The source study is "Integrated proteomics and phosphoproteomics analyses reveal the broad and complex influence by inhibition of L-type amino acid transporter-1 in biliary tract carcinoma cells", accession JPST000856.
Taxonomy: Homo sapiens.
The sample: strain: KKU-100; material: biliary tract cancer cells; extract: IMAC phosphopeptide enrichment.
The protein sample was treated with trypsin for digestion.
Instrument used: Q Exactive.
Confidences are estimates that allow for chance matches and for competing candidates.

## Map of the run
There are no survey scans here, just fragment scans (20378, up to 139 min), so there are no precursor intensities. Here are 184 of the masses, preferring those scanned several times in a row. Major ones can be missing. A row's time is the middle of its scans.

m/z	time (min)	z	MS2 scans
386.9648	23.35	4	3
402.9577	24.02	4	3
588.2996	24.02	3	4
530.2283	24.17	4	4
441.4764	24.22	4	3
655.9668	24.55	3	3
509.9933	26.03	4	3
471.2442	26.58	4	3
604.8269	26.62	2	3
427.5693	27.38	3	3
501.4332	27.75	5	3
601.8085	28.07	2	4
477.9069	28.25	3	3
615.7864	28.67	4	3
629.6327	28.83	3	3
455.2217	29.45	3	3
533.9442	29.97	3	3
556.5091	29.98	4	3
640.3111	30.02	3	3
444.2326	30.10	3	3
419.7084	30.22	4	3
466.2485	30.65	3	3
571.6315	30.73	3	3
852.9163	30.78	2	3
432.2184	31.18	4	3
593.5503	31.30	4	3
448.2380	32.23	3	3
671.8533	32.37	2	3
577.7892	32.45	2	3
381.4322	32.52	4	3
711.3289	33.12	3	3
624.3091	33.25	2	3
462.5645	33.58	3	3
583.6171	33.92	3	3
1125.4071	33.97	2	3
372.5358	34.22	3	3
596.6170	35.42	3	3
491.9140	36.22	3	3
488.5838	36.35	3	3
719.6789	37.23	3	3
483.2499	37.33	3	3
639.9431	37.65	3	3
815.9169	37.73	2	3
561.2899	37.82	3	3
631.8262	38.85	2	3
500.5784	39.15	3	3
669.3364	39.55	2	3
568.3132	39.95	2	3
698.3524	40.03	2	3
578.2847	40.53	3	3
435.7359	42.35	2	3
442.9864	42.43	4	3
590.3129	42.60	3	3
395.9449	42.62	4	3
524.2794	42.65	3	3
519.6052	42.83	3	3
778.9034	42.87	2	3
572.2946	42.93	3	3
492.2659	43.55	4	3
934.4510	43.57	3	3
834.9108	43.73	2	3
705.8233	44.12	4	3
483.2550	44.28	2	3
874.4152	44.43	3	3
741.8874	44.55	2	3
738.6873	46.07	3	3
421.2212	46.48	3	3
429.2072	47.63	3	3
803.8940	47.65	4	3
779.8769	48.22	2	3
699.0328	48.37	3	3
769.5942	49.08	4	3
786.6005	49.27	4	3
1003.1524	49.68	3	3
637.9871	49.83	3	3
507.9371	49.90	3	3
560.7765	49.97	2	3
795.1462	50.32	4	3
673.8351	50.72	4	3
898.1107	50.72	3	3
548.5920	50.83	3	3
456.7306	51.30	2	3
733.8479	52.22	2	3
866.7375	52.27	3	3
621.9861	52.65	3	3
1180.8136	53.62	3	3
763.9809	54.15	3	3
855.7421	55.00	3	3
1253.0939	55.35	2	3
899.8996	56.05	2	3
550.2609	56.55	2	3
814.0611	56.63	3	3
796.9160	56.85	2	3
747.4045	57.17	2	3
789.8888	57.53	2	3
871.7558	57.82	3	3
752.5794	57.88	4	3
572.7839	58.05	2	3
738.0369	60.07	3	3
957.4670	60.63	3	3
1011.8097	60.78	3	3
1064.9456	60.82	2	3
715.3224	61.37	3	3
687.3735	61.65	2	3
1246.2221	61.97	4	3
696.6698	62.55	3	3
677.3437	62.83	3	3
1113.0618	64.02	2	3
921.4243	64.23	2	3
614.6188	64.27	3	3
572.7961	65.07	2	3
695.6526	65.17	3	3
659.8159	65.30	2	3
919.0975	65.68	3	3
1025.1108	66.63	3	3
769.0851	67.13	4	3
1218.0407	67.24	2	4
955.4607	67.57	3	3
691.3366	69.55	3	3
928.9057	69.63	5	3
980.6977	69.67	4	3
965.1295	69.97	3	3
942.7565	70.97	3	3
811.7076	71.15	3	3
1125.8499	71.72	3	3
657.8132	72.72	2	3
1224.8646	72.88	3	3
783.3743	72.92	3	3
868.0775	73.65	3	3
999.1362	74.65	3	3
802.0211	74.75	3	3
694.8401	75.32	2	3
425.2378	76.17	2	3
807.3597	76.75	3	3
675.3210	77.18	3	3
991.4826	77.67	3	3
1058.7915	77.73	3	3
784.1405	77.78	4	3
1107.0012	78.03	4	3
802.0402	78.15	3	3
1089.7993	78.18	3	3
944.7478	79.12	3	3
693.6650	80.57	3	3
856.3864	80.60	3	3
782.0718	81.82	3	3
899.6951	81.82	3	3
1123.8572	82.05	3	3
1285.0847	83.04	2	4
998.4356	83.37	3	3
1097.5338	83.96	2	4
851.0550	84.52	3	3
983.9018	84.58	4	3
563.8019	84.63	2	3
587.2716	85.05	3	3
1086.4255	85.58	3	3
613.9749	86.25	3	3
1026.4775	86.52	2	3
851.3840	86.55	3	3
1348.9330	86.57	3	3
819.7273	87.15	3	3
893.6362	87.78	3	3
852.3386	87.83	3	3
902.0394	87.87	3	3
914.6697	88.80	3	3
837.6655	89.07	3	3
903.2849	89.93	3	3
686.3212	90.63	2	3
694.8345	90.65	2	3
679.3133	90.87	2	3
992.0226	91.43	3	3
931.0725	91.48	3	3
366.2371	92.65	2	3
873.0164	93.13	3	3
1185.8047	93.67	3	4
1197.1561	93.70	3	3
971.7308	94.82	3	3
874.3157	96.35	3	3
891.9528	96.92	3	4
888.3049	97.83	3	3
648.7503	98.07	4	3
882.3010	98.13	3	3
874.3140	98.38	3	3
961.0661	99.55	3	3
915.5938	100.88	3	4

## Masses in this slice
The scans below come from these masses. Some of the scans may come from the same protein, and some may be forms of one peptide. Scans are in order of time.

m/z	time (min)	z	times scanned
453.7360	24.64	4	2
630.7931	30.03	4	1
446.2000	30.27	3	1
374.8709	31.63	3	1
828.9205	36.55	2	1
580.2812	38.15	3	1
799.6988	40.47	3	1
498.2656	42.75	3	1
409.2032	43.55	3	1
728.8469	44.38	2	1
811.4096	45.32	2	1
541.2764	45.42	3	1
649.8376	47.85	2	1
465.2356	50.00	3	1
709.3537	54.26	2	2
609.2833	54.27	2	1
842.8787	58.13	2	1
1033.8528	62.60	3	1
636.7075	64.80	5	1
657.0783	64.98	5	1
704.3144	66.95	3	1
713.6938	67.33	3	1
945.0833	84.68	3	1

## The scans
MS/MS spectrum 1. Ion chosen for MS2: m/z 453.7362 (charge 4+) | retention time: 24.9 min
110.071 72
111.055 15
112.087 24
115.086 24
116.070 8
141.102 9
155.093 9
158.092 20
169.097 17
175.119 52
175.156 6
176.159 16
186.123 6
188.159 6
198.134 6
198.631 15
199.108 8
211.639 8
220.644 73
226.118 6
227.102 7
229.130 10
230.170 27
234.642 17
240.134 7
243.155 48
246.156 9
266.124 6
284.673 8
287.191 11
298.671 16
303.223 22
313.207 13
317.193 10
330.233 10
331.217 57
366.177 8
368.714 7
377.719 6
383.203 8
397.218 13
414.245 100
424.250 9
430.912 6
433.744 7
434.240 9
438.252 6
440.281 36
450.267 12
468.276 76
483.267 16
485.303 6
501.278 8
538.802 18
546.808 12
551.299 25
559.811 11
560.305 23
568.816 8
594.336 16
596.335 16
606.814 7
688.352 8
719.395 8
Ions assigned: 414.245 y4, 468.276 b2, 110.071 imm(H), 331.217 b1, 175.119 y1, 440.281 a2, 230.170 cleaved tag, 112.087 imm(R-NH3), 303.223 a1, 158.092 y1-NH3, 169.097 internal-PA, 234.642 b2++, 298.671 b3++, 483.267 y5-H3PO4, 596.335 b3, 397.218 y4-NH3, 450.267 b2-H2O, 559.811 y10-H3PO4++, 317.193 y3, 229.130 y2-NH3, 246.156 y2, 141.102 internal-PA-CO, 199.108 internal-PE-CO, 383.203 internal-PER, 240.134 internal-PAA, 368.714 y7-H3PO4++, 227.102 internal-PE, 266.124 internal-HQ, 226.118 internal-QP
Peptide: (+229.16)-THQPERPRS(+79.97)PAAR
Confidence: 99%

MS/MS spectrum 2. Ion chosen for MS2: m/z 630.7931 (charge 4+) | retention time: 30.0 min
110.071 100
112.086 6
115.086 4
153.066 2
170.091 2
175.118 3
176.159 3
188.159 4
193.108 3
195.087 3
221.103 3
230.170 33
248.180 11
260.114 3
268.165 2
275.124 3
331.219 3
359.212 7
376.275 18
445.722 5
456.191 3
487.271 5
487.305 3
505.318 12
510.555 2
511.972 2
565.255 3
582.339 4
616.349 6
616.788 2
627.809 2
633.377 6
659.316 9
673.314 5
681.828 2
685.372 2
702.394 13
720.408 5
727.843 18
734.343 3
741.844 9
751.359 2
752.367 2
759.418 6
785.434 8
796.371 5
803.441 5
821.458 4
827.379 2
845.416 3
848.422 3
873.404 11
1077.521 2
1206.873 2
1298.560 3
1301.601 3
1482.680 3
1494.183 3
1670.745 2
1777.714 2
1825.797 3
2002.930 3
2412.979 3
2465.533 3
Ions assigned: 110.071 imm(H), 230.170 cleaved tag, 376.275 y1, 702.394 y4-H2O, 505.318 y2, 873.404 b5-NH3, 741.844 b10++, 359.212 b1, 633.377 y3, 112.086 imm(R-NH3), 616.349 y3-NH3, 445.722 b5++, 673.314 b9++, 720.408 y4, 487.271 b2, 803.441 y5-H3PO4, 331.219 a1, 456.191 internal-PPTC(+57.02), 1482.680 b10, 275.124 internal-HH, 487.305 y2-H2O
Peptide: (+229.16)-EQC(+57.02)SRPPTC(+57.02)HHT(+79.97)SQEK(+229.16)
Confidence: 60%
Not ruled out: (+229.16)-EQC(+57.02)SRPPTC(+57.02)HHTS(+79.97)QEK(+229.16) (40%)
These differ only in where the modification sits.

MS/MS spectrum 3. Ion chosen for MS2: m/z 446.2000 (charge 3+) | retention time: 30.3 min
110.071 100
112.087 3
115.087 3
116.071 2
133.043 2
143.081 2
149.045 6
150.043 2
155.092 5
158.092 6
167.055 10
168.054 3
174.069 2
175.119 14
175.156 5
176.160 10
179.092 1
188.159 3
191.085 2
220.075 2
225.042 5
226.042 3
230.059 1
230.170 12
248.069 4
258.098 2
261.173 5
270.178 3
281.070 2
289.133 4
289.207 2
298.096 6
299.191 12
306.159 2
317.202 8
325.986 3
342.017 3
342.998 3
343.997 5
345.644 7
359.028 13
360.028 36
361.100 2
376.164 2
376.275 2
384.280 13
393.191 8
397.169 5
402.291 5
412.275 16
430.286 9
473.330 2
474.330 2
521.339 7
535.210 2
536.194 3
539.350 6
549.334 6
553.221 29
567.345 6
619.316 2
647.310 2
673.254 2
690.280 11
Ions assigned: 110.071 imm(H), 553.221 y4, 412.275 b2-H3PO4, 175.119 y1, 230.170 cleaved tag, 690.280 y5, 393.191 y3, 345.644 y5++, 158.092 y1-NH3, 298.096 internal-HC(+57.02), 549.334 b3-H3PO4, 397.169 b1, 289.133 y2-NH3, 248.069 internal-C(+57.02)S, 536.194 y4-NH3, 112.087 imm(R-NH3), 220.075 internal-C(+57.02)S-CO, 619.316 a3, 306.159 y2, 133.043 imm(C(cam)), 535.210 y4-H2O, 647.310 b3, 376.164 y3-NH3, 673.254 y5-NH3, 230.059 internal-C(+57.02)S-H2O
Peptide: (+229.16)-S(+79.97)LHHC(+57.02)SMR
Confidence: 99%

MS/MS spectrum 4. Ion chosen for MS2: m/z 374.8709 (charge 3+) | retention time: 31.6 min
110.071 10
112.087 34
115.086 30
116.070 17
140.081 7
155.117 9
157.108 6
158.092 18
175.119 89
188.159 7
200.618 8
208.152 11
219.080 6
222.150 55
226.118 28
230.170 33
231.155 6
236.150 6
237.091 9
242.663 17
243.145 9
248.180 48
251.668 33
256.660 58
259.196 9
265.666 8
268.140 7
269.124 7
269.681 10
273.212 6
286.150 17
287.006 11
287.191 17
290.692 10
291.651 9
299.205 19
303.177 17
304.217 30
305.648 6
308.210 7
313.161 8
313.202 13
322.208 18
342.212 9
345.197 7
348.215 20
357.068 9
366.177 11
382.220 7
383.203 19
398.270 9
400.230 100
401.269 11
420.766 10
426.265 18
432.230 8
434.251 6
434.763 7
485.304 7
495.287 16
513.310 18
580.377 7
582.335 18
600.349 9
Ions assigned: 400.230 y3, 175.119 y1, 256.660 b3-H3PO4++, 222.150 b2++, 112.087 imm(R-NH3), 230.170 cleaved tag, 226.118 internal-PQ, 383.203 y3-NH3, 582.335 y5-H3PO4, 158.092 y1-NH3, 426.265 b2-NH3, 513.310 y4, 303.177 y2, 287.191 b1, 286.150 y2-NH3, 313.202 b4-H3PO4++, 342.212 prec-H3PO4+++, 259.196 a1, 200.618 y3++, 382.220 y3-H2O, 305.648 b3++, 157.108 y1-H2O
Peptide: (+229.16)-GRS(+79.97)LPQR
Confidence: 99%

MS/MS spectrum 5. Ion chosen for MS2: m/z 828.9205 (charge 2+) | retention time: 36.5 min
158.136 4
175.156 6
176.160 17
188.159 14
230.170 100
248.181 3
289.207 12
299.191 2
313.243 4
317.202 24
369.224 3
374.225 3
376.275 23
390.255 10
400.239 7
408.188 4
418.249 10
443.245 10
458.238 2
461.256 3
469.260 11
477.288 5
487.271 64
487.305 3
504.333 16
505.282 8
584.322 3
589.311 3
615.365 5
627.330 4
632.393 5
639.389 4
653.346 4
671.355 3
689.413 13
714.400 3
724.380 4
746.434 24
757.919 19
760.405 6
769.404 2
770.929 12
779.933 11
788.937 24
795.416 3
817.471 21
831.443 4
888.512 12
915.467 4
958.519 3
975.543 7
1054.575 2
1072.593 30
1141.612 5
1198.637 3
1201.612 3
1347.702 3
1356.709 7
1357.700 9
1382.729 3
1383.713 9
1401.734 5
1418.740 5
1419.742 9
Ions assigned: 230.170 cleaved tag, 487.271 b3-H3PO4, 1072.593 y9, 317.202 b1, 746.434 y5, 376.275 y1, 817.471 y6, 504.333 y2, 689.413 y4, 289.207 a1, 888.512 y7, 779.933 prec-H3PO4++, 390.255 a2, 418.249 b2, 400.239 b2-H2O, 975.543 y8, 1141.612 y10-H3PO4, 615.365 y3-NH3, 632.393 y3, 487.305 y2-NH3, 671.355 b5-H3PO4, 584.322 b4-H3PO4, 958.519 y8-NH3, 1054.575 y9-H2O
Peptide: (+229.16)-STS(+79.97)PSAAGGQQK(+229.16)
Confidence: 98%

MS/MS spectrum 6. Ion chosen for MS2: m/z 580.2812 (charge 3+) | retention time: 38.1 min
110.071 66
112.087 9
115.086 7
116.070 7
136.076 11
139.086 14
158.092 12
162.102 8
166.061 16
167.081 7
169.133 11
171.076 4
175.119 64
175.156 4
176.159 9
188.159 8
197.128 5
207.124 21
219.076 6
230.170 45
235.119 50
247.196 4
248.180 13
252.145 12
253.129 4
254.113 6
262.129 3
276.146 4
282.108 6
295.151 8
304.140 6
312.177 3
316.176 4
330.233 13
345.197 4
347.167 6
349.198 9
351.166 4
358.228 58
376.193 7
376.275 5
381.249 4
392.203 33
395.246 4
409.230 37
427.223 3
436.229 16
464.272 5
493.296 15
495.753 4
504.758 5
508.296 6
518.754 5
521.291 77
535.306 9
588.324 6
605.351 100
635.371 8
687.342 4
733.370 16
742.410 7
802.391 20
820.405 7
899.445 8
Ions assigned: 605.351 y5, 521.291 b2, 110.071 imm(H), 175.119 y1, 358.228 b1, 235.119 internal-PH, 230.170 cleaved tag, 409.230 y3, 392.203 y3-NH3, 207.124 internal-PH-CO, 802.391 b5-H3PO4, 733.370 b4, 493.296 a2, 330.233 a1, 158.092 y1-NH3, 136.076 imm(Y), 169.133 internal-PV-CO, 112.087 imm(R-NH3), 295.151 y2-NH3, 899.445 b6-H3PO4, 742.410 y6, 588.324 y5-NH3, 508.296 y4, 197.128 internal-PV, 518.754 b7-H3PO4++, 312.177 y2
Peptide: (+229.16)-QYPDS(+79.97)PHPVPHR
Confidence: 99%

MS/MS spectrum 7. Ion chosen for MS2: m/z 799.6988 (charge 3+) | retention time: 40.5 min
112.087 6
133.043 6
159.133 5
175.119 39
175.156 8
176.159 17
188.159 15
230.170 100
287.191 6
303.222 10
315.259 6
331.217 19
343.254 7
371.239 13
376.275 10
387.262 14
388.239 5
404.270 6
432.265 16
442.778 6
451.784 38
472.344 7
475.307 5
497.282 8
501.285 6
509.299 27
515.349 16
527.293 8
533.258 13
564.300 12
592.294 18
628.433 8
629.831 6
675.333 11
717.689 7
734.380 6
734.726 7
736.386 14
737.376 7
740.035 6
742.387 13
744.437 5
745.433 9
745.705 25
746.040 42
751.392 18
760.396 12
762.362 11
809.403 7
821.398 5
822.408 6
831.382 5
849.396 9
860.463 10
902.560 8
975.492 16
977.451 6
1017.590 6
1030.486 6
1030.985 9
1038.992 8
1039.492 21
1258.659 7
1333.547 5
Ions assigned: 230.170 cleaved tag, 175.119 y1, 451.784 y5++, 509.299 y6++, 331.217 b1, 592.294 b3, 432.265 b2, 515.349 y2-NH3, 387.262 y4++, 564.300 a3, 675.333 b4-CH4SO, 762.362 b5-CH4SO, 303.222 a1, 849.396 b6-CH4SO, 628.433 y3-NH3, 902.560 y5, 737.376 y11-H3PO4++, 1258.659 y9-H3PO4, 442.778 y5-H2O++, 977.451 b7-CH4SO, 133.043 imm(C(cam)), 629.831 y9-H3PO4++, 112.087 imm(R-NH3), 1017.590 y6, 404.270 a2
Peptide: (+229.16)-TTC(+57.02)M(+15.99)SSQGS(+79.97)DDEQIK(+229.16)R
Confidence: 90%
Not ruled out: (+229.16)-TTC(+57.02)M(+15.99)SS(+79.97)QGSDDEQIK(+229.16)R (5%)
These differ only in where the modification sits.

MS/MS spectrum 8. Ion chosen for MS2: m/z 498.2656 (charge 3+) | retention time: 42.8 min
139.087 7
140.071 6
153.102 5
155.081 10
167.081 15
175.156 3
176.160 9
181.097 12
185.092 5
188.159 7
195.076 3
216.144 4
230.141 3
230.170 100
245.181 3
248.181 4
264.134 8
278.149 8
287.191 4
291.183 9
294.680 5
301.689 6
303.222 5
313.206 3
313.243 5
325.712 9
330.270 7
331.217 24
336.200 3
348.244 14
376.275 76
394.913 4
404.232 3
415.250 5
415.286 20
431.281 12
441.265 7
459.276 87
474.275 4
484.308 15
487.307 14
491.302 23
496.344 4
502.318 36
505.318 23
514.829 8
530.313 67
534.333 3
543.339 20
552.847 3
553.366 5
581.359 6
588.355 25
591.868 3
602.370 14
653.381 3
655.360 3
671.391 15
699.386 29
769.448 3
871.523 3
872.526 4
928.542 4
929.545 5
Ions assigned: 230.170 cleaved tag, 459.276 b2, 376.275 y1, 530.313 b3, 502.318 a3, 588.355 y3, 331.217 b1, 491.302 y2, 671.391 y4-H3PO4, 431.281 a2, 441.265 b2-H2O, 294.680 y3++, 303.222 a1, 474.275 y2-NH3, 336.200 y4-H3PO4++
Peptide: (+229.16)-TQAPPT(+79.97)PDK(+229.16)
Confidence: 99%

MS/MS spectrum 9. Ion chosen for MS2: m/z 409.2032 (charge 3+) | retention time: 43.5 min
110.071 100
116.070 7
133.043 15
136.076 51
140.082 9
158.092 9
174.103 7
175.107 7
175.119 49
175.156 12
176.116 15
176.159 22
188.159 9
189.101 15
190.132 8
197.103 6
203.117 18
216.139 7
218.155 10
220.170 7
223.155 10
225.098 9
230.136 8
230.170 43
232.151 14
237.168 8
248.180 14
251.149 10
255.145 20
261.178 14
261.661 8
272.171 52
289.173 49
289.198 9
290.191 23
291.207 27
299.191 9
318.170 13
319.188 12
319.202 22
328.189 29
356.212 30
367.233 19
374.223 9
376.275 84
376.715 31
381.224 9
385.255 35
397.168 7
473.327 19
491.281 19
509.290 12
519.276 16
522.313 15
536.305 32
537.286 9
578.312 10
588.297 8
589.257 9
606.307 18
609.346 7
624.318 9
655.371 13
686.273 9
Ions assigned: 110.071 imm(H), 272.171 y2, 136.076 imm(Y), 175.119 y1, 230.170 cleaved tag, 385.255 y3, 356.212 b2-H3PO4, 255.145 y2-NH3, 606.307 b4-H3PO4, 519.276 b3-H3PO4, 522.313 y4, 589.257 a3, 686.273 b4-H2O, 158.092 y1-NH3, 261.661 y4++, 609.346 y5, 397.168 b1
Peptide: (+229.16)-S(+79.97)GYSHLPR
Confidence: 95%

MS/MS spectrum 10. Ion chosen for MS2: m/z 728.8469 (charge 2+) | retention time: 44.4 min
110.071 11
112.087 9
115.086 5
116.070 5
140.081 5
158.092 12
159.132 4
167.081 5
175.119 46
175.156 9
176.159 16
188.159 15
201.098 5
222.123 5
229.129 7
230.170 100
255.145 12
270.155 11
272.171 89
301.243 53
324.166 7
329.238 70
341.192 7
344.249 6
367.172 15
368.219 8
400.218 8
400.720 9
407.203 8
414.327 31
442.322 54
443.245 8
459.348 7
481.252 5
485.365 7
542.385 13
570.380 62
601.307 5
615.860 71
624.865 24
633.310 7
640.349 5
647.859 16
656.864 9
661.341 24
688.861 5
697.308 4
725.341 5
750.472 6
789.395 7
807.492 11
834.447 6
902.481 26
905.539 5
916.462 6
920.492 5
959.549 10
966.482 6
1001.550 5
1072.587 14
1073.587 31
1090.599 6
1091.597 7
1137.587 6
Ions assigned: 230.170 cleaved tag, 272.171 y2, 329.238 b1, 570.380 b3, 442.322 b2, 301.243 a1, 175.119 y1, 414.327 a2, 542.385 a3, 255.145 y2-NH3, 158.092 y1-NH3, 807.492 b6-CH4SO, 112.087 imm(R-NH3), 341.192 y3-H3PO4, 750.472 b5-CH4SO
Peptide: (+229.16)-VIQPM(+15.99)GM(+15.99)S(+79.97)PR
Confidence: 99%

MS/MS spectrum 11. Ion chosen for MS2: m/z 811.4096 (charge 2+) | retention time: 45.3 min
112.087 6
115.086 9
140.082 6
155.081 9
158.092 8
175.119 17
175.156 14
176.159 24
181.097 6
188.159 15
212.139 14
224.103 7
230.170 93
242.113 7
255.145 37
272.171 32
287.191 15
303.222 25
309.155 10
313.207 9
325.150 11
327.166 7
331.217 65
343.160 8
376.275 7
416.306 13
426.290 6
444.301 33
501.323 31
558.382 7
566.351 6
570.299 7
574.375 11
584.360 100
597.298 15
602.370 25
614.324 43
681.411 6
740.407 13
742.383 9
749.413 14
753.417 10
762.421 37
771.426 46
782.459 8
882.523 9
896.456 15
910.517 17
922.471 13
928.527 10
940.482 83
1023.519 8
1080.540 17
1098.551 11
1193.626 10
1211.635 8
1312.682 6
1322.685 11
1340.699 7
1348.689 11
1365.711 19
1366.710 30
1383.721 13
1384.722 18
Ions assigned: 584.360 b4-H3PO4, 230.170 cleaved tag, 940.482 y9, 331.217 b1, 614.324 y6, 255.145 y2-NH3, 762.421 prec-H3PO4++, 444.301 b2, 272.171 y2, 501.323 b3, 303.222 a1, 175.119 y1, 1080.540 y11-H3PO4, 910.517 b7-H3PO4, 597.298 y6-NH3, 416.306 a2, 922.471 y9-H2O, 309.155 internal-PTQ-H2O, 1193.626 y12-H3PO4, 155.081 internal-PG, 742.383 y7, 1023.519 y10-H3PO4, 782.459 b6-H3PO4, 158.092 y1-NH3, 343.160 internal-PGST, 327.166 internal-PTQ, 224.103 internal-PGS-H2O, 242.113 internal-PGS, 112.087 imm(R-NH3), 681.411 b5-H3PO4, 426.290 b2-H2O
Peptide: (+229.16)-TLGT(+79.97)PTQPGSTPR
Confidence: 75%
Not ruled out: (+229.16)-TLGTPT(+79.97)QPGSTPR (25%)
These differ only in where the modification sits.

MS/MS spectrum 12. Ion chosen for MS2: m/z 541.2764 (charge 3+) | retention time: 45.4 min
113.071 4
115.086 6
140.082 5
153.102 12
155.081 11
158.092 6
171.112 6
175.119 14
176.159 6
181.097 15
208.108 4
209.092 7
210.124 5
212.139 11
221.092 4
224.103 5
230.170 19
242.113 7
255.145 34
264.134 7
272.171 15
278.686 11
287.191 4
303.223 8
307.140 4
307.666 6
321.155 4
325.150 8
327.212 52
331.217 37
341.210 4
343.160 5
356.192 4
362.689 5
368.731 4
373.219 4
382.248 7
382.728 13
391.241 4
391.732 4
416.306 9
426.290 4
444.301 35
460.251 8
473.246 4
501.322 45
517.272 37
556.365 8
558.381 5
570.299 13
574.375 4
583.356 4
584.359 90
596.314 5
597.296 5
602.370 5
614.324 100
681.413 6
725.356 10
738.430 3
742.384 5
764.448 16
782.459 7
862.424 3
Ions assigned: 614.324 y6, 584.359 b4-H3PO4, 501.322 b3, 517.272 y5, 331.217 b1, 444.301 b2, 255.145 y2-NH3, 230.170 cleaved tag, 272.171 y2, 175.119 y1, 155.081 internal-PG, 725.356 y7-NH3, 416.306 a2, 303.223 a1, 460.251 y4, 782.459 b6-H3PO4, 242.113 internal-PGS, 171.112 internal-LG, 307.666 y6++, 158.092 y1-NH3, 681.413 b5-H3PO4, 597.296 y6-NH3, 362.689 y7-H2O++, 343.160 internal-PGST, 224.103 internal-PGS-H2O, 742.384 y7, 596.314 y6-H2O, 356.192 y3-NH3, 373.219 y3, 426.290 b2-H2O, 862.424 b6-H2O
Peptide: (+229.16)-TLGT(+79.97)PTQPGSTPR
Confidence: 85%
Not ruled out: (+229.16)-TLGTPT(+79.97)QPGSTPR (15%)
These differ only in where the modification sits.

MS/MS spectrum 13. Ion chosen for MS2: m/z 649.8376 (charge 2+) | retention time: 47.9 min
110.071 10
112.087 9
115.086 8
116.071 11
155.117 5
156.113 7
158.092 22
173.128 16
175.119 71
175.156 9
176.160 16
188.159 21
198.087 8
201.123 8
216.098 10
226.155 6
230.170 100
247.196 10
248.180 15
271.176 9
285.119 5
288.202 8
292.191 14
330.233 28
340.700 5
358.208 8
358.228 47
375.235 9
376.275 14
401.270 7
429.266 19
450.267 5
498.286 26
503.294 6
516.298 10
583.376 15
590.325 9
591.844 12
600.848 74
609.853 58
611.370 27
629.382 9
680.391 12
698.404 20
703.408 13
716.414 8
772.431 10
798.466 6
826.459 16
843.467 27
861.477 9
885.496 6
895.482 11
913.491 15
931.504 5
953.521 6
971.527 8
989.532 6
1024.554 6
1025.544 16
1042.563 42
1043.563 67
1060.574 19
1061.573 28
Ions assigned: 230.170 cleaved tag, 600.848 prec-H3PO4++, 175.119 y1, 358.228 b1, 330.233 a1, 611.370 b4-H3PO4, 843.467 y8-H3PO4, 498.286 b3-H3PO4, 158.092 y1-NH3, 698.404 b5-H3PO4, 429.266 b2, 173.128 internal-LS-CO, 826.459 b6-H3PO4, 913.491 b7-H3PO4, 703.408 y6, 772.431 y7-H3PO4, 216.098 internal-SQ, 375.235 y3, 590.325 y5, 271.176 y2-NH3, 112.087 imm(R-NH3), 201.123 internal-LS, 288.202 y2, 358.208 y3-NH3, 198.087 internal-SQ-H2O, 401.270 a2, 503.294 y4
Peptide: (+229.16)-QAS(+79.97)LSQSIR
Confidence: 85%
Not ruled out: (+229.16)-QASLS(+79.97)QSIR (15%)
These differ only in where the modification sits.

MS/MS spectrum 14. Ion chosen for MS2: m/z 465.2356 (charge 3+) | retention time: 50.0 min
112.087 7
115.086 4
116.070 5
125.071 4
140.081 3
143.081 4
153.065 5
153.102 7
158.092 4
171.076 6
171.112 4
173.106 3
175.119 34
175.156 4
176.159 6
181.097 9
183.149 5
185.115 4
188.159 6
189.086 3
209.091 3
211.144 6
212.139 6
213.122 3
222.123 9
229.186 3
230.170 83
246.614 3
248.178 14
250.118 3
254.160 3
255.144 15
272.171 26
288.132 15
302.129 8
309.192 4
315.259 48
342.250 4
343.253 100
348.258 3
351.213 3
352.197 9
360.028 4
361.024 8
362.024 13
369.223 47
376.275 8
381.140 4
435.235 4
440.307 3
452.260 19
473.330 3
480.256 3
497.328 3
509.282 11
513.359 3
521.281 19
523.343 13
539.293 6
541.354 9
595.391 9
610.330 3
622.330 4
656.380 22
Ions assigned: 343.253 b1, 230.170 cleaved tag, 315.259 a1, 369.223 y3, 175.119 y1, 272.171 y2, 656.380 b4, 452.260 y4-H3PO4, 255.144 y2-NH3, 523.343 b3-H2O, 541.354 b3, 352.197 y3-NH3, 112.087 imm(R-NH3), 539.293 y5-H3PO4, 171.076 internal-TS-H2O, 158.092 y1-NH3, 185.115 y3++, 351.213 y3-H2O, 513.359 a3, 440.307 b2, 254.160 y2-H2O, 189.086 internal-TS
Peptide: (+229.16)-IPTDTST(+79.97)PPR
Confidence: 95%

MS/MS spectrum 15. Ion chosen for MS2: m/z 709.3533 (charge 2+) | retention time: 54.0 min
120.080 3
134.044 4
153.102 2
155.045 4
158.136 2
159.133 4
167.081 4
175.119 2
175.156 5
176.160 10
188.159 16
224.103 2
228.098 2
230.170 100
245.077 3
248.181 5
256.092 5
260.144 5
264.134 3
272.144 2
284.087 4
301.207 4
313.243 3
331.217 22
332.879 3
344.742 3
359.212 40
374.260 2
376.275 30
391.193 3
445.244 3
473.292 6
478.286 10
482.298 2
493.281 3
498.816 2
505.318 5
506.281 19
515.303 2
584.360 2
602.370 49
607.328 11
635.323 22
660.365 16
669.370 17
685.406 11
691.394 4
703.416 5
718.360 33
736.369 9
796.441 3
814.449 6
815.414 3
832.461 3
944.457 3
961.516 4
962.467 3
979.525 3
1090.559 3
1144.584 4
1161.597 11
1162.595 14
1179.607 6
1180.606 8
Ions assigned: 230.170 cleaved tag, 602.370 y3, 359.212 b1, 718.360 b4-H3PO4, 376.275 y1, 331.217 a1, 635.323 b3, 506.281 b2, 660.365 prec-H3PO4++, 685.406 y4-H3PO4, 607.328 a3, 478.286 a2, 814.449 y5-H3PO4, 505.318 y2, 961.516 y6-H3PO4, 120.080 imm(F), 815.414 b5-H3PO4, 944.457 b6-H3PO4, 584.360 y3-H2O
Peptide: (+229.16)-EFET(+79.97)PEK(+229.16)
Confidence: 99%

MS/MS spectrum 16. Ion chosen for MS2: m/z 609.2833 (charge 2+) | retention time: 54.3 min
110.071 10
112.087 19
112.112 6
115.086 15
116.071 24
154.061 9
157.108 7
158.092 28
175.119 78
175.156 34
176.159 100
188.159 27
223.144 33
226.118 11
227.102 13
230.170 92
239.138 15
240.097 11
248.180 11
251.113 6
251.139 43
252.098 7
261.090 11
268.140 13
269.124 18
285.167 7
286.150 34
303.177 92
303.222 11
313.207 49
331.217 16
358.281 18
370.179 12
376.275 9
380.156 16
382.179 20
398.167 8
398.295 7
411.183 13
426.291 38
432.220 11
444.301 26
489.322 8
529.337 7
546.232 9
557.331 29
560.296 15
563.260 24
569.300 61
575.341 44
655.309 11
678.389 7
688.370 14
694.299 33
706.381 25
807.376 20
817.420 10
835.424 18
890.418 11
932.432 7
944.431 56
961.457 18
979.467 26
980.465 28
Ions assigned: 303.177 y2, 230.170 cleaved tag, 175.119 y1, 426.291 b2-H3PO4, 286.150 y2-NH3, 694.299 y5, 557.331 b3-H3PO4, 158.092 y1-NH3, 563.260 y4, 112.087 imm(R-NH3), 560.296 prec-H3PO4++, 688.370 b4-H3PO4, 411.183 b1, 432.220 y3, 655.309 b3, 817.420 b5-H3PO4, 546.232 y4-NH3, 157.108 y1-H2O, 285.167 y2-H2O
Peptide: (+229.16)-T(+79.97)LMMEQR
Confidence: 99%

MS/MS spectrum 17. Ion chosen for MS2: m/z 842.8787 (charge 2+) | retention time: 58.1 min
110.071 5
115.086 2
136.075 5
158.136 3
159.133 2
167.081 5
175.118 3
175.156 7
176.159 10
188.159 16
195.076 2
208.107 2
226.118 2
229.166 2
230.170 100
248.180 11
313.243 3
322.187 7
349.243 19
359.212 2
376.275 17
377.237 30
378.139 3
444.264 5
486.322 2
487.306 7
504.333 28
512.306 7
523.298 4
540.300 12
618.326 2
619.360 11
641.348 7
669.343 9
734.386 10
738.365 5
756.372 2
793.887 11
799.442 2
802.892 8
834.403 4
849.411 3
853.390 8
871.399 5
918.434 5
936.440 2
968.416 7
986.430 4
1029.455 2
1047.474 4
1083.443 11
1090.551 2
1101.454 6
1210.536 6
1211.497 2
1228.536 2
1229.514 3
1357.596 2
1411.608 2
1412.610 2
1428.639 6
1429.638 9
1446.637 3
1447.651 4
Ions assigned: 230.170 cleaved tag, 377.237 b1, 504.333 y2, 349.243 a1, 376.275 y1, 540.300 b2, 619.360 y3, 793.887 prec-H3PO4++, 1083.443 b7-H3PO4, 734.386 y4, 669.343 b3, 853.390 b5-H3PO4, 968.416 b6-H3PO4, 512.306 a2, 487.306 y2-NH3, 641.348 a3, 1210.536 y8-H3PO4, 136.075 imm(Y), 918.434 y6-H3PO4, 738.365 b4-H3PO4, 1047.474 y7-H3PO4, 849.411 y5, 486.322 y2-H2O, 1211.497 b8-H3PO4
Peptide: (+229.16)-FYES(+79.97)DDDQK(+229.16)
Confidence: 99%

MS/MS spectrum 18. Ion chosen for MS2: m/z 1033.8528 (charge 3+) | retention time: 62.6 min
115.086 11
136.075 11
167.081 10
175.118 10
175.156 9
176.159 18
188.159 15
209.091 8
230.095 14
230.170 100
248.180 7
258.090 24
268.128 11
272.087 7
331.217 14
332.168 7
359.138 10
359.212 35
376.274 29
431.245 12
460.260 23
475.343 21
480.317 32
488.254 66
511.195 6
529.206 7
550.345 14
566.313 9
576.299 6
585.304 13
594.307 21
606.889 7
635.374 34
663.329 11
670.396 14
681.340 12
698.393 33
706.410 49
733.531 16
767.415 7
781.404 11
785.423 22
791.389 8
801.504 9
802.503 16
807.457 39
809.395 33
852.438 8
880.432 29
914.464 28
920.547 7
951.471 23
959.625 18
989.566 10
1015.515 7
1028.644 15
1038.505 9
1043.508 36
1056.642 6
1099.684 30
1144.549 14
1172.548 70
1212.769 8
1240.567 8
Ions assigned: 230.170 cleaved tag, 1172.548 b8, 488.254 b2, 1043.508 b7, 359.212 b1, 698.393 b4, 480.317 y4++, 1099.684 y6-H3PO4, 376.274 y1, 914.464 b6, 258.090 internal-PC(+57.02), 460.260 a2, 785.423 b5, 959.625 y4, 733.531 y2, 1028.644 y5-H3PO4, 331.217 a1, 670.396 a4, 230.095 internal-PC(+57.02)-CO, 1144.549 a8, 550.345 y6-H3PO4++, 585.304 b3, 359.138 internal-PC(+57.02)T, 1212.769 y7-H3PO4, 767.415 b5-H2O, 1015.515 a7, 606.889 y7-H3PO4++
Peptide: (+229.16)-EEPLSEEEPC(+57.02)TSTAIAS(+79.97)PEK(+229.16)K(+229.16)
Confidence: 99%

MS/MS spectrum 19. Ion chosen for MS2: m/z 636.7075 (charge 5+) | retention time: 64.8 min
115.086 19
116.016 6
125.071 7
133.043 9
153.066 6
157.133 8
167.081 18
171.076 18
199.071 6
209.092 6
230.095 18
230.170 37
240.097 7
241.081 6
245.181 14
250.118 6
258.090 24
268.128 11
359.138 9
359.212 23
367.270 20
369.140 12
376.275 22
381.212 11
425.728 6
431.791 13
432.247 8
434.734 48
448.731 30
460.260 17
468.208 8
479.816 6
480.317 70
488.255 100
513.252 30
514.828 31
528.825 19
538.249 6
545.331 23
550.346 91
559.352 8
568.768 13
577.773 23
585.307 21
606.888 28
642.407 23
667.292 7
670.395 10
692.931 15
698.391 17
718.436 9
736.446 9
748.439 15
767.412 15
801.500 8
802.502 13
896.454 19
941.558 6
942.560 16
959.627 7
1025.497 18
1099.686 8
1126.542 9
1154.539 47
Relative to scan 18, the neutral mass is about 79.96 Da heavier. Shared peaks include that scan's b1, b2, b3, b4, y1, y4 and y4++.
Ions assigned: 488.255 b2, 550.346 y6-H3PO4++, 480.317 y4++, 1154.539 b8-H3PO4, 230.170 cleaved tag, 514.828 y5-H3PO4++, 606.888 y7-H3PO4++, 258.090 internal-PC(+57.02), 359.212 b1, 642.407 y8-H3PO4++, 376.275 y1, 585.307 b3, 367.270 y2++, 896.454 b6-H3PO4, 230.095 internal-PC(+57.02)-CO, 1025.497 b7-H3PO4, 698.391 b4, 460.260 a2, 692.931 y9-H3PO4++, 767.412 b5-H3PO4, 245.181 y2+++, 431.791 y3++, 670.395 a4, 359.138 internal-PC(+57.02)T, 736.446 y10-H3PO4++, 133.043 imm(C(cam)), 1099.686 y6-H3PO4, 959.627 y4
Peptide: (+229.16)-EEPLS(+79.97)EEEPC(+57.02)TSTAIAS(+79.97)PEK(+229.16)K(+229.16)
Confidence: 99%

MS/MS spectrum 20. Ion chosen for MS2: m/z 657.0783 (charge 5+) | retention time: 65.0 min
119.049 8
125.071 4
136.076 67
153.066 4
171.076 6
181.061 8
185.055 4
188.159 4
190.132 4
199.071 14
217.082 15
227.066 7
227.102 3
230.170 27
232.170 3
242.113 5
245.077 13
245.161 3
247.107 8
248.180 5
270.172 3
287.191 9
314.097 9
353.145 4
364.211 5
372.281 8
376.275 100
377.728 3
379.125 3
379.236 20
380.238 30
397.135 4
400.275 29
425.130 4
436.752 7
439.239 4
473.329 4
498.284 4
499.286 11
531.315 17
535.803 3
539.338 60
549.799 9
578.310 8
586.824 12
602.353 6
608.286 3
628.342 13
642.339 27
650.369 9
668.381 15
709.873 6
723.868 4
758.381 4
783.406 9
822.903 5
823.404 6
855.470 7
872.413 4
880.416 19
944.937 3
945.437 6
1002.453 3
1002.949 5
Ions assigned: 376.275 y1, 136.076 imm(Y), 539.338 y2, 400.275 b2, 230.170 cleaved tag, 642.339 b11++, 880.416 b15-H3PO4++, 531.315 b3, 217.082 internal-DT, 668.381 y3, 199.071 internal-DT-H2O, 245.077 internal-ED, 650.369 y3-H2O, 287.191 b1, 783.406 y4, 549.799 b9++, 578.310 b10++, 372.281 a2, 855.470 b7-NH3, 436.752 b7++, 227.066 internal-ED-H2O, 945.437 b16-H3PO4++ isotope, 823.404 b14-H3PO4++ isotope, 602.353 b4, 1002.949 b17-H3PO4++ isotope, 822.903 b14-H3PO4++, 758.381 b13-H3PO4++, 723.868 b12++, 944.937 b16-H3PO4++, 227.102 internal-PE, 270.172 y2++, 1002.453 b17-H3PO4++
Peptide: (+229.16)-GLMAGGRPEGQYS(+79.97)EDEDTDT(+79.97)DEYK(+229.16)
Confidence: 50%
Not ruled out: (+229.16)-GLMAGGRPEGQYS(+79.97)EDEDT(+79.97)DTDEYK(+229.16) (50%)
These differ only in where the modification sits.

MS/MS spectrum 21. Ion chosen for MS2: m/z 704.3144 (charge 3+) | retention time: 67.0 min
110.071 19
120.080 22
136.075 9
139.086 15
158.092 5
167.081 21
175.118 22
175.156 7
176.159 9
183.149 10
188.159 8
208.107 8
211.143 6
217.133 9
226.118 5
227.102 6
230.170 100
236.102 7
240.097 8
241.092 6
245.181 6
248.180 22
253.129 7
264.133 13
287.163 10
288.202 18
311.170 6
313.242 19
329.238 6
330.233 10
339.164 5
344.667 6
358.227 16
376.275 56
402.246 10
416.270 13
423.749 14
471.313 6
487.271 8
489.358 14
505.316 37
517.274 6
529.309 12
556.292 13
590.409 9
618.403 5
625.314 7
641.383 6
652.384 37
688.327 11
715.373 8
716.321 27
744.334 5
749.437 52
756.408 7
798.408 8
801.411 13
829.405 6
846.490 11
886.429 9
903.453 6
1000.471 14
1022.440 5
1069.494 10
Ions assigned: 230.170 cleaved tag, 376.275 y1, 749.437 y4, 652.384 y3, 505.316 y2, 716.321 b4-H3PO4, 120.080 imm(F), 358.227 b1, 423.749 y5++, 1000.471 b7-H3PO4, 556.292 b3-H3PO4, 846.490 y5, 330.233 a1, 886.429 b6-H3PO4, 487.271 b2, 829.405 b5-H3PO4
Peptide: (+229.16)-QES(+79.97)C(+57.02)LGNS(+79.97)PPFEK(+229.16)
Confidence: 99%

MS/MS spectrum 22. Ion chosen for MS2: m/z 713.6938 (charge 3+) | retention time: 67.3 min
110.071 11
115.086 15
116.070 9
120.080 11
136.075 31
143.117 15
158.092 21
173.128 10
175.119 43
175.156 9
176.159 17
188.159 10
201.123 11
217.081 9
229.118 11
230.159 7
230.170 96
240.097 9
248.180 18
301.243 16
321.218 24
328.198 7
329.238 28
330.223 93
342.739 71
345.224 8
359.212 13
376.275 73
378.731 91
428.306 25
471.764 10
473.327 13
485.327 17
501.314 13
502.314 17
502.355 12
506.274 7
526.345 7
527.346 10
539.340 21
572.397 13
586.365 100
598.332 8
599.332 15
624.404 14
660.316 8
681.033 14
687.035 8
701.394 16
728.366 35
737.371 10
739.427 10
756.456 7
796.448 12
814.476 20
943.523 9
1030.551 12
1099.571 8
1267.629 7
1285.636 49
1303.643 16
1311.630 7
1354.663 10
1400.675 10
Ions assigned: 586.365 y5, 230.170 cleaved tag, 378.731 b5++, 1285.636 y12-H3PO4, 175.119 y1, 728.366 b12-H3PO4++, 329.238 b1, 428.306 b2, 321.218 b4++, 158.092 y1-NH3, 814.476 y7, 485.327 b3, 301.243 a1, 701.394 y6, 681.033 prec-H3PO4+++, 624.404 b4-NH3, 1030.551 y9, 796.448 b6-NH3, 201.123 internal-LD-CO, 229.118 internal-LD, 471.764 b7++, 739.427 b5-NH3, 1400.675 y13-H3PO4, 217.081 internal-SE, 943.523 y8, 345.224 y3, 1099.571 y10-H3PO4, 506.274 b8-H3PO4++, 756.456 b5, 328.198 y3-NH3
Peptide: (+229.16)-VVGRN(+0.98)GES(+79.97)SELDLQGIR
Confidence: 90%

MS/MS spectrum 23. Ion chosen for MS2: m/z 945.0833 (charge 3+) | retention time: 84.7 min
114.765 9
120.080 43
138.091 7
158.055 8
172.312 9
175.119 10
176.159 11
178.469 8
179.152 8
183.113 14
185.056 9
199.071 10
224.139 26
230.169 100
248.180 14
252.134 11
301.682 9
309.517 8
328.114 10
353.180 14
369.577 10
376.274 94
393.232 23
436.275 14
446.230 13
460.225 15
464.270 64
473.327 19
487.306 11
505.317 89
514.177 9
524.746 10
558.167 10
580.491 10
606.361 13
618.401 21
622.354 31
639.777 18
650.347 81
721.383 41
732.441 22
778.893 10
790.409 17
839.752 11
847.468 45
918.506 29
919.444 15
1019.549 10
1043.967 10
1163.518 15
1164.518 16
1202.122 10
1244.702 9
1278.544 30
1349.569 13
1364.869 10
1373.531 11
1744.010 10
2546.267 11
Ions assigned: 230.169 cleaved tag, 376.274 y1, 505.317 y2, 650.347 b3, 464.270 b2, 847.468 y5, 721.383 b4, 622.354 a3, 1278.544 b9-H3PO4, 918.506 y6, 393.232 b1, 732.441 y4, 618.401 y3, 790.409 b5-H3PO4, 1164.518 b8-H3PO4 isotope, 919.444 b6-H3PO4, 1163.518 b8-H3PO4, 436.275 a2, 1349.569 b10-H3PO4, 487.306 y2-H2O, 1019.549 y7
Peptide: (+229.16)-YAWAS(+79.97)EEDDASS(+79.97)LTADNLEK(+229.16)
Confidence: 60%
Not ruled out: (+229.16)-YAWAS(+79.97)EEDDAS(+79.97)SLTADNLEK(+229.16) (35%)
These differ only in where the modification sits.

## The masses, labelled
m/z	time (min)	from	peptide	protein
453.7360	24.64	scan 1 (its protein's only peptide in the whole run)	(+229.16)-THQPERPRS(+79.97)PAAR	ZNF219 (rests on one peptide)
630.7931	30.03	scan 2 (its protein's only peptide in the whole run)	(+229.16)-EQC(+57.02)SRPPTC(+57.02)HHT(+79.97)SQEK(+229.16) (site uncertain)	NFXL1 (rests on one peptide)
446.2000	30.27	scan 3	(+229.16)-S(+79.97)LHHC(+57.02)SMR	RHBDF2
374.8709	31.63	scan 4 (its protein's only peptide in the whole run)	(+229.16)-GRS(+79.97)LPQR	ADAR (rests on one peptide)
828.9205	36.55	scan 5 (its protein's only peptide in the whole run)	(+229.16)-STS(+79.97)PSAAGGQQK(+229.16)	ZNF800 (rests on one peptide)
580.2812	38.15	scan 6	(+229.16)-QYPDS(+79.97)PHPVPHR	RPRD2
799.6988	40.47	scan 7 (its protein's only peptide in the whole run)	(+229.16)-TTC(+57.02)M(+15.99)SSQGS(+79.97)DDEQIK(+229.16)R (site uncertain)	SEPTIN10 (rests on one peptide)
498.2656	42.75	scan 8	(+229.16)-TQAPPT(+79.97)PDK(+229.16)	SLC12A7
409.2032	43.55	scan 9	(+229.16)-S(+79.97)GYSHLPR	RHBDF2
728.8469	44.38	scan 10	(+229.16)-VIQPM(+15.99)GM(+15.99)S(+79.97)PR	RIC8A
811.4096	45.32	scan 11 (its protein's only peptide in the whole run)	(+229.16)-TLGT(+79.97)PTQPGSTPR (site uncertain)	NUP35 (rests on one peptide)
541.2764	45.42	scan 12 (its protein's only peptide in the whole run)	(+229.16)-TLGT(+79.97)PTQPGSTPR (site uncertain)	NUP35 (rests on one peptide)
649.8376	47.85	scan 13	(+229.16)-QAS(+79.97)LSQSIR (site uncertain)	RHBDF2
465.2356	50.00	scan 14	(+229.16)-IPTDTST(+79.97)PPR	CLOCK
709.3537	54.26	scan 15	(+229.16)-EFET(+79.97)PEK(+229.16)	NOP58
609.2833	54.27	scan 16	(+229.16)-T(+79.97)LMMEQR	SLC12A7 (or a close relative)
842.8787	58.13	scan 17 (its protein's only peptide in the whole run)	(+229.16)-FYES(+79.97)DDDQK(+229.16)	AP3B1 (rests on one peptide)
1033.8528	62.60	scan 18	(+229.16)-EEPLSEEEPC(+57.02)TSTAIAS(+79.97)PEK(+229.16)K(+229.16)	NOP58
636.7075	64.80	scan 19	(+229.16)-EEPLS(+79.97)EEEPC(+57.02)TSTAIAS(+79.97)PEK(+229.16)K(+229.16)	NOP58
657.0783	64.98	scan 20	(+229.16)-GLMAGGRPEGQYS(+79.97)EDEDTDT(+79.97)DEYK(+229.16) (site uncertain)	RIC8A
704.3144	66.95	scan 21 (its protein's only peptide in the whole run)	(+229.16)-QES(+79.97)C(+57.02)LGNS(+79.97)PPFEK(+229.16)	PARG (rests on one peptide)
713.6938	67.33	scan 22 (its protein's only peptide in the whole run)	(+229.16)-VVGRN(+0.98)GES(+79.97)SELDLQGIR	CNPY2 (rests on one peptide)
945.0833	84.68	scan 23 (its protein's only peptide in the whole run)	(+229.16)-YAWAS(+79.97)EEDDASS(+79.97)LTADNLEK(+229.16) (site uncertain)	CEP131 (rests on one peptide)

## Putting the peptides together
- Scans 3, 9 and 13: 3 peptides of Inactive rhomboid protein 2 (RHBDF2, Q6PJF5). These scans cover residues 111-119, 143-150 and 227-234 of its 856 residues.
- Scans 8 and 16: 2 peptides of Solute carrier family 12 member 7 (SLC12A7, Q9Y666). These scans cover residues 926-932 and 968-976 of its 1083 residues. 1 of the peptides could also come from a close relative.
- Scans 10 and 20: 2 peptides of Chaperone Ric-8A (RIC8A, Q9NPQ8). These scans cover residues 424-447 and 495-504 of its 531 residues.
- Scans 15, 18 and 19: 2 peptides of Nucleolar protein 58 (NOP58, Q9Y2X3). These scans cover residues 31-37 and 498-518 of its 529 residues.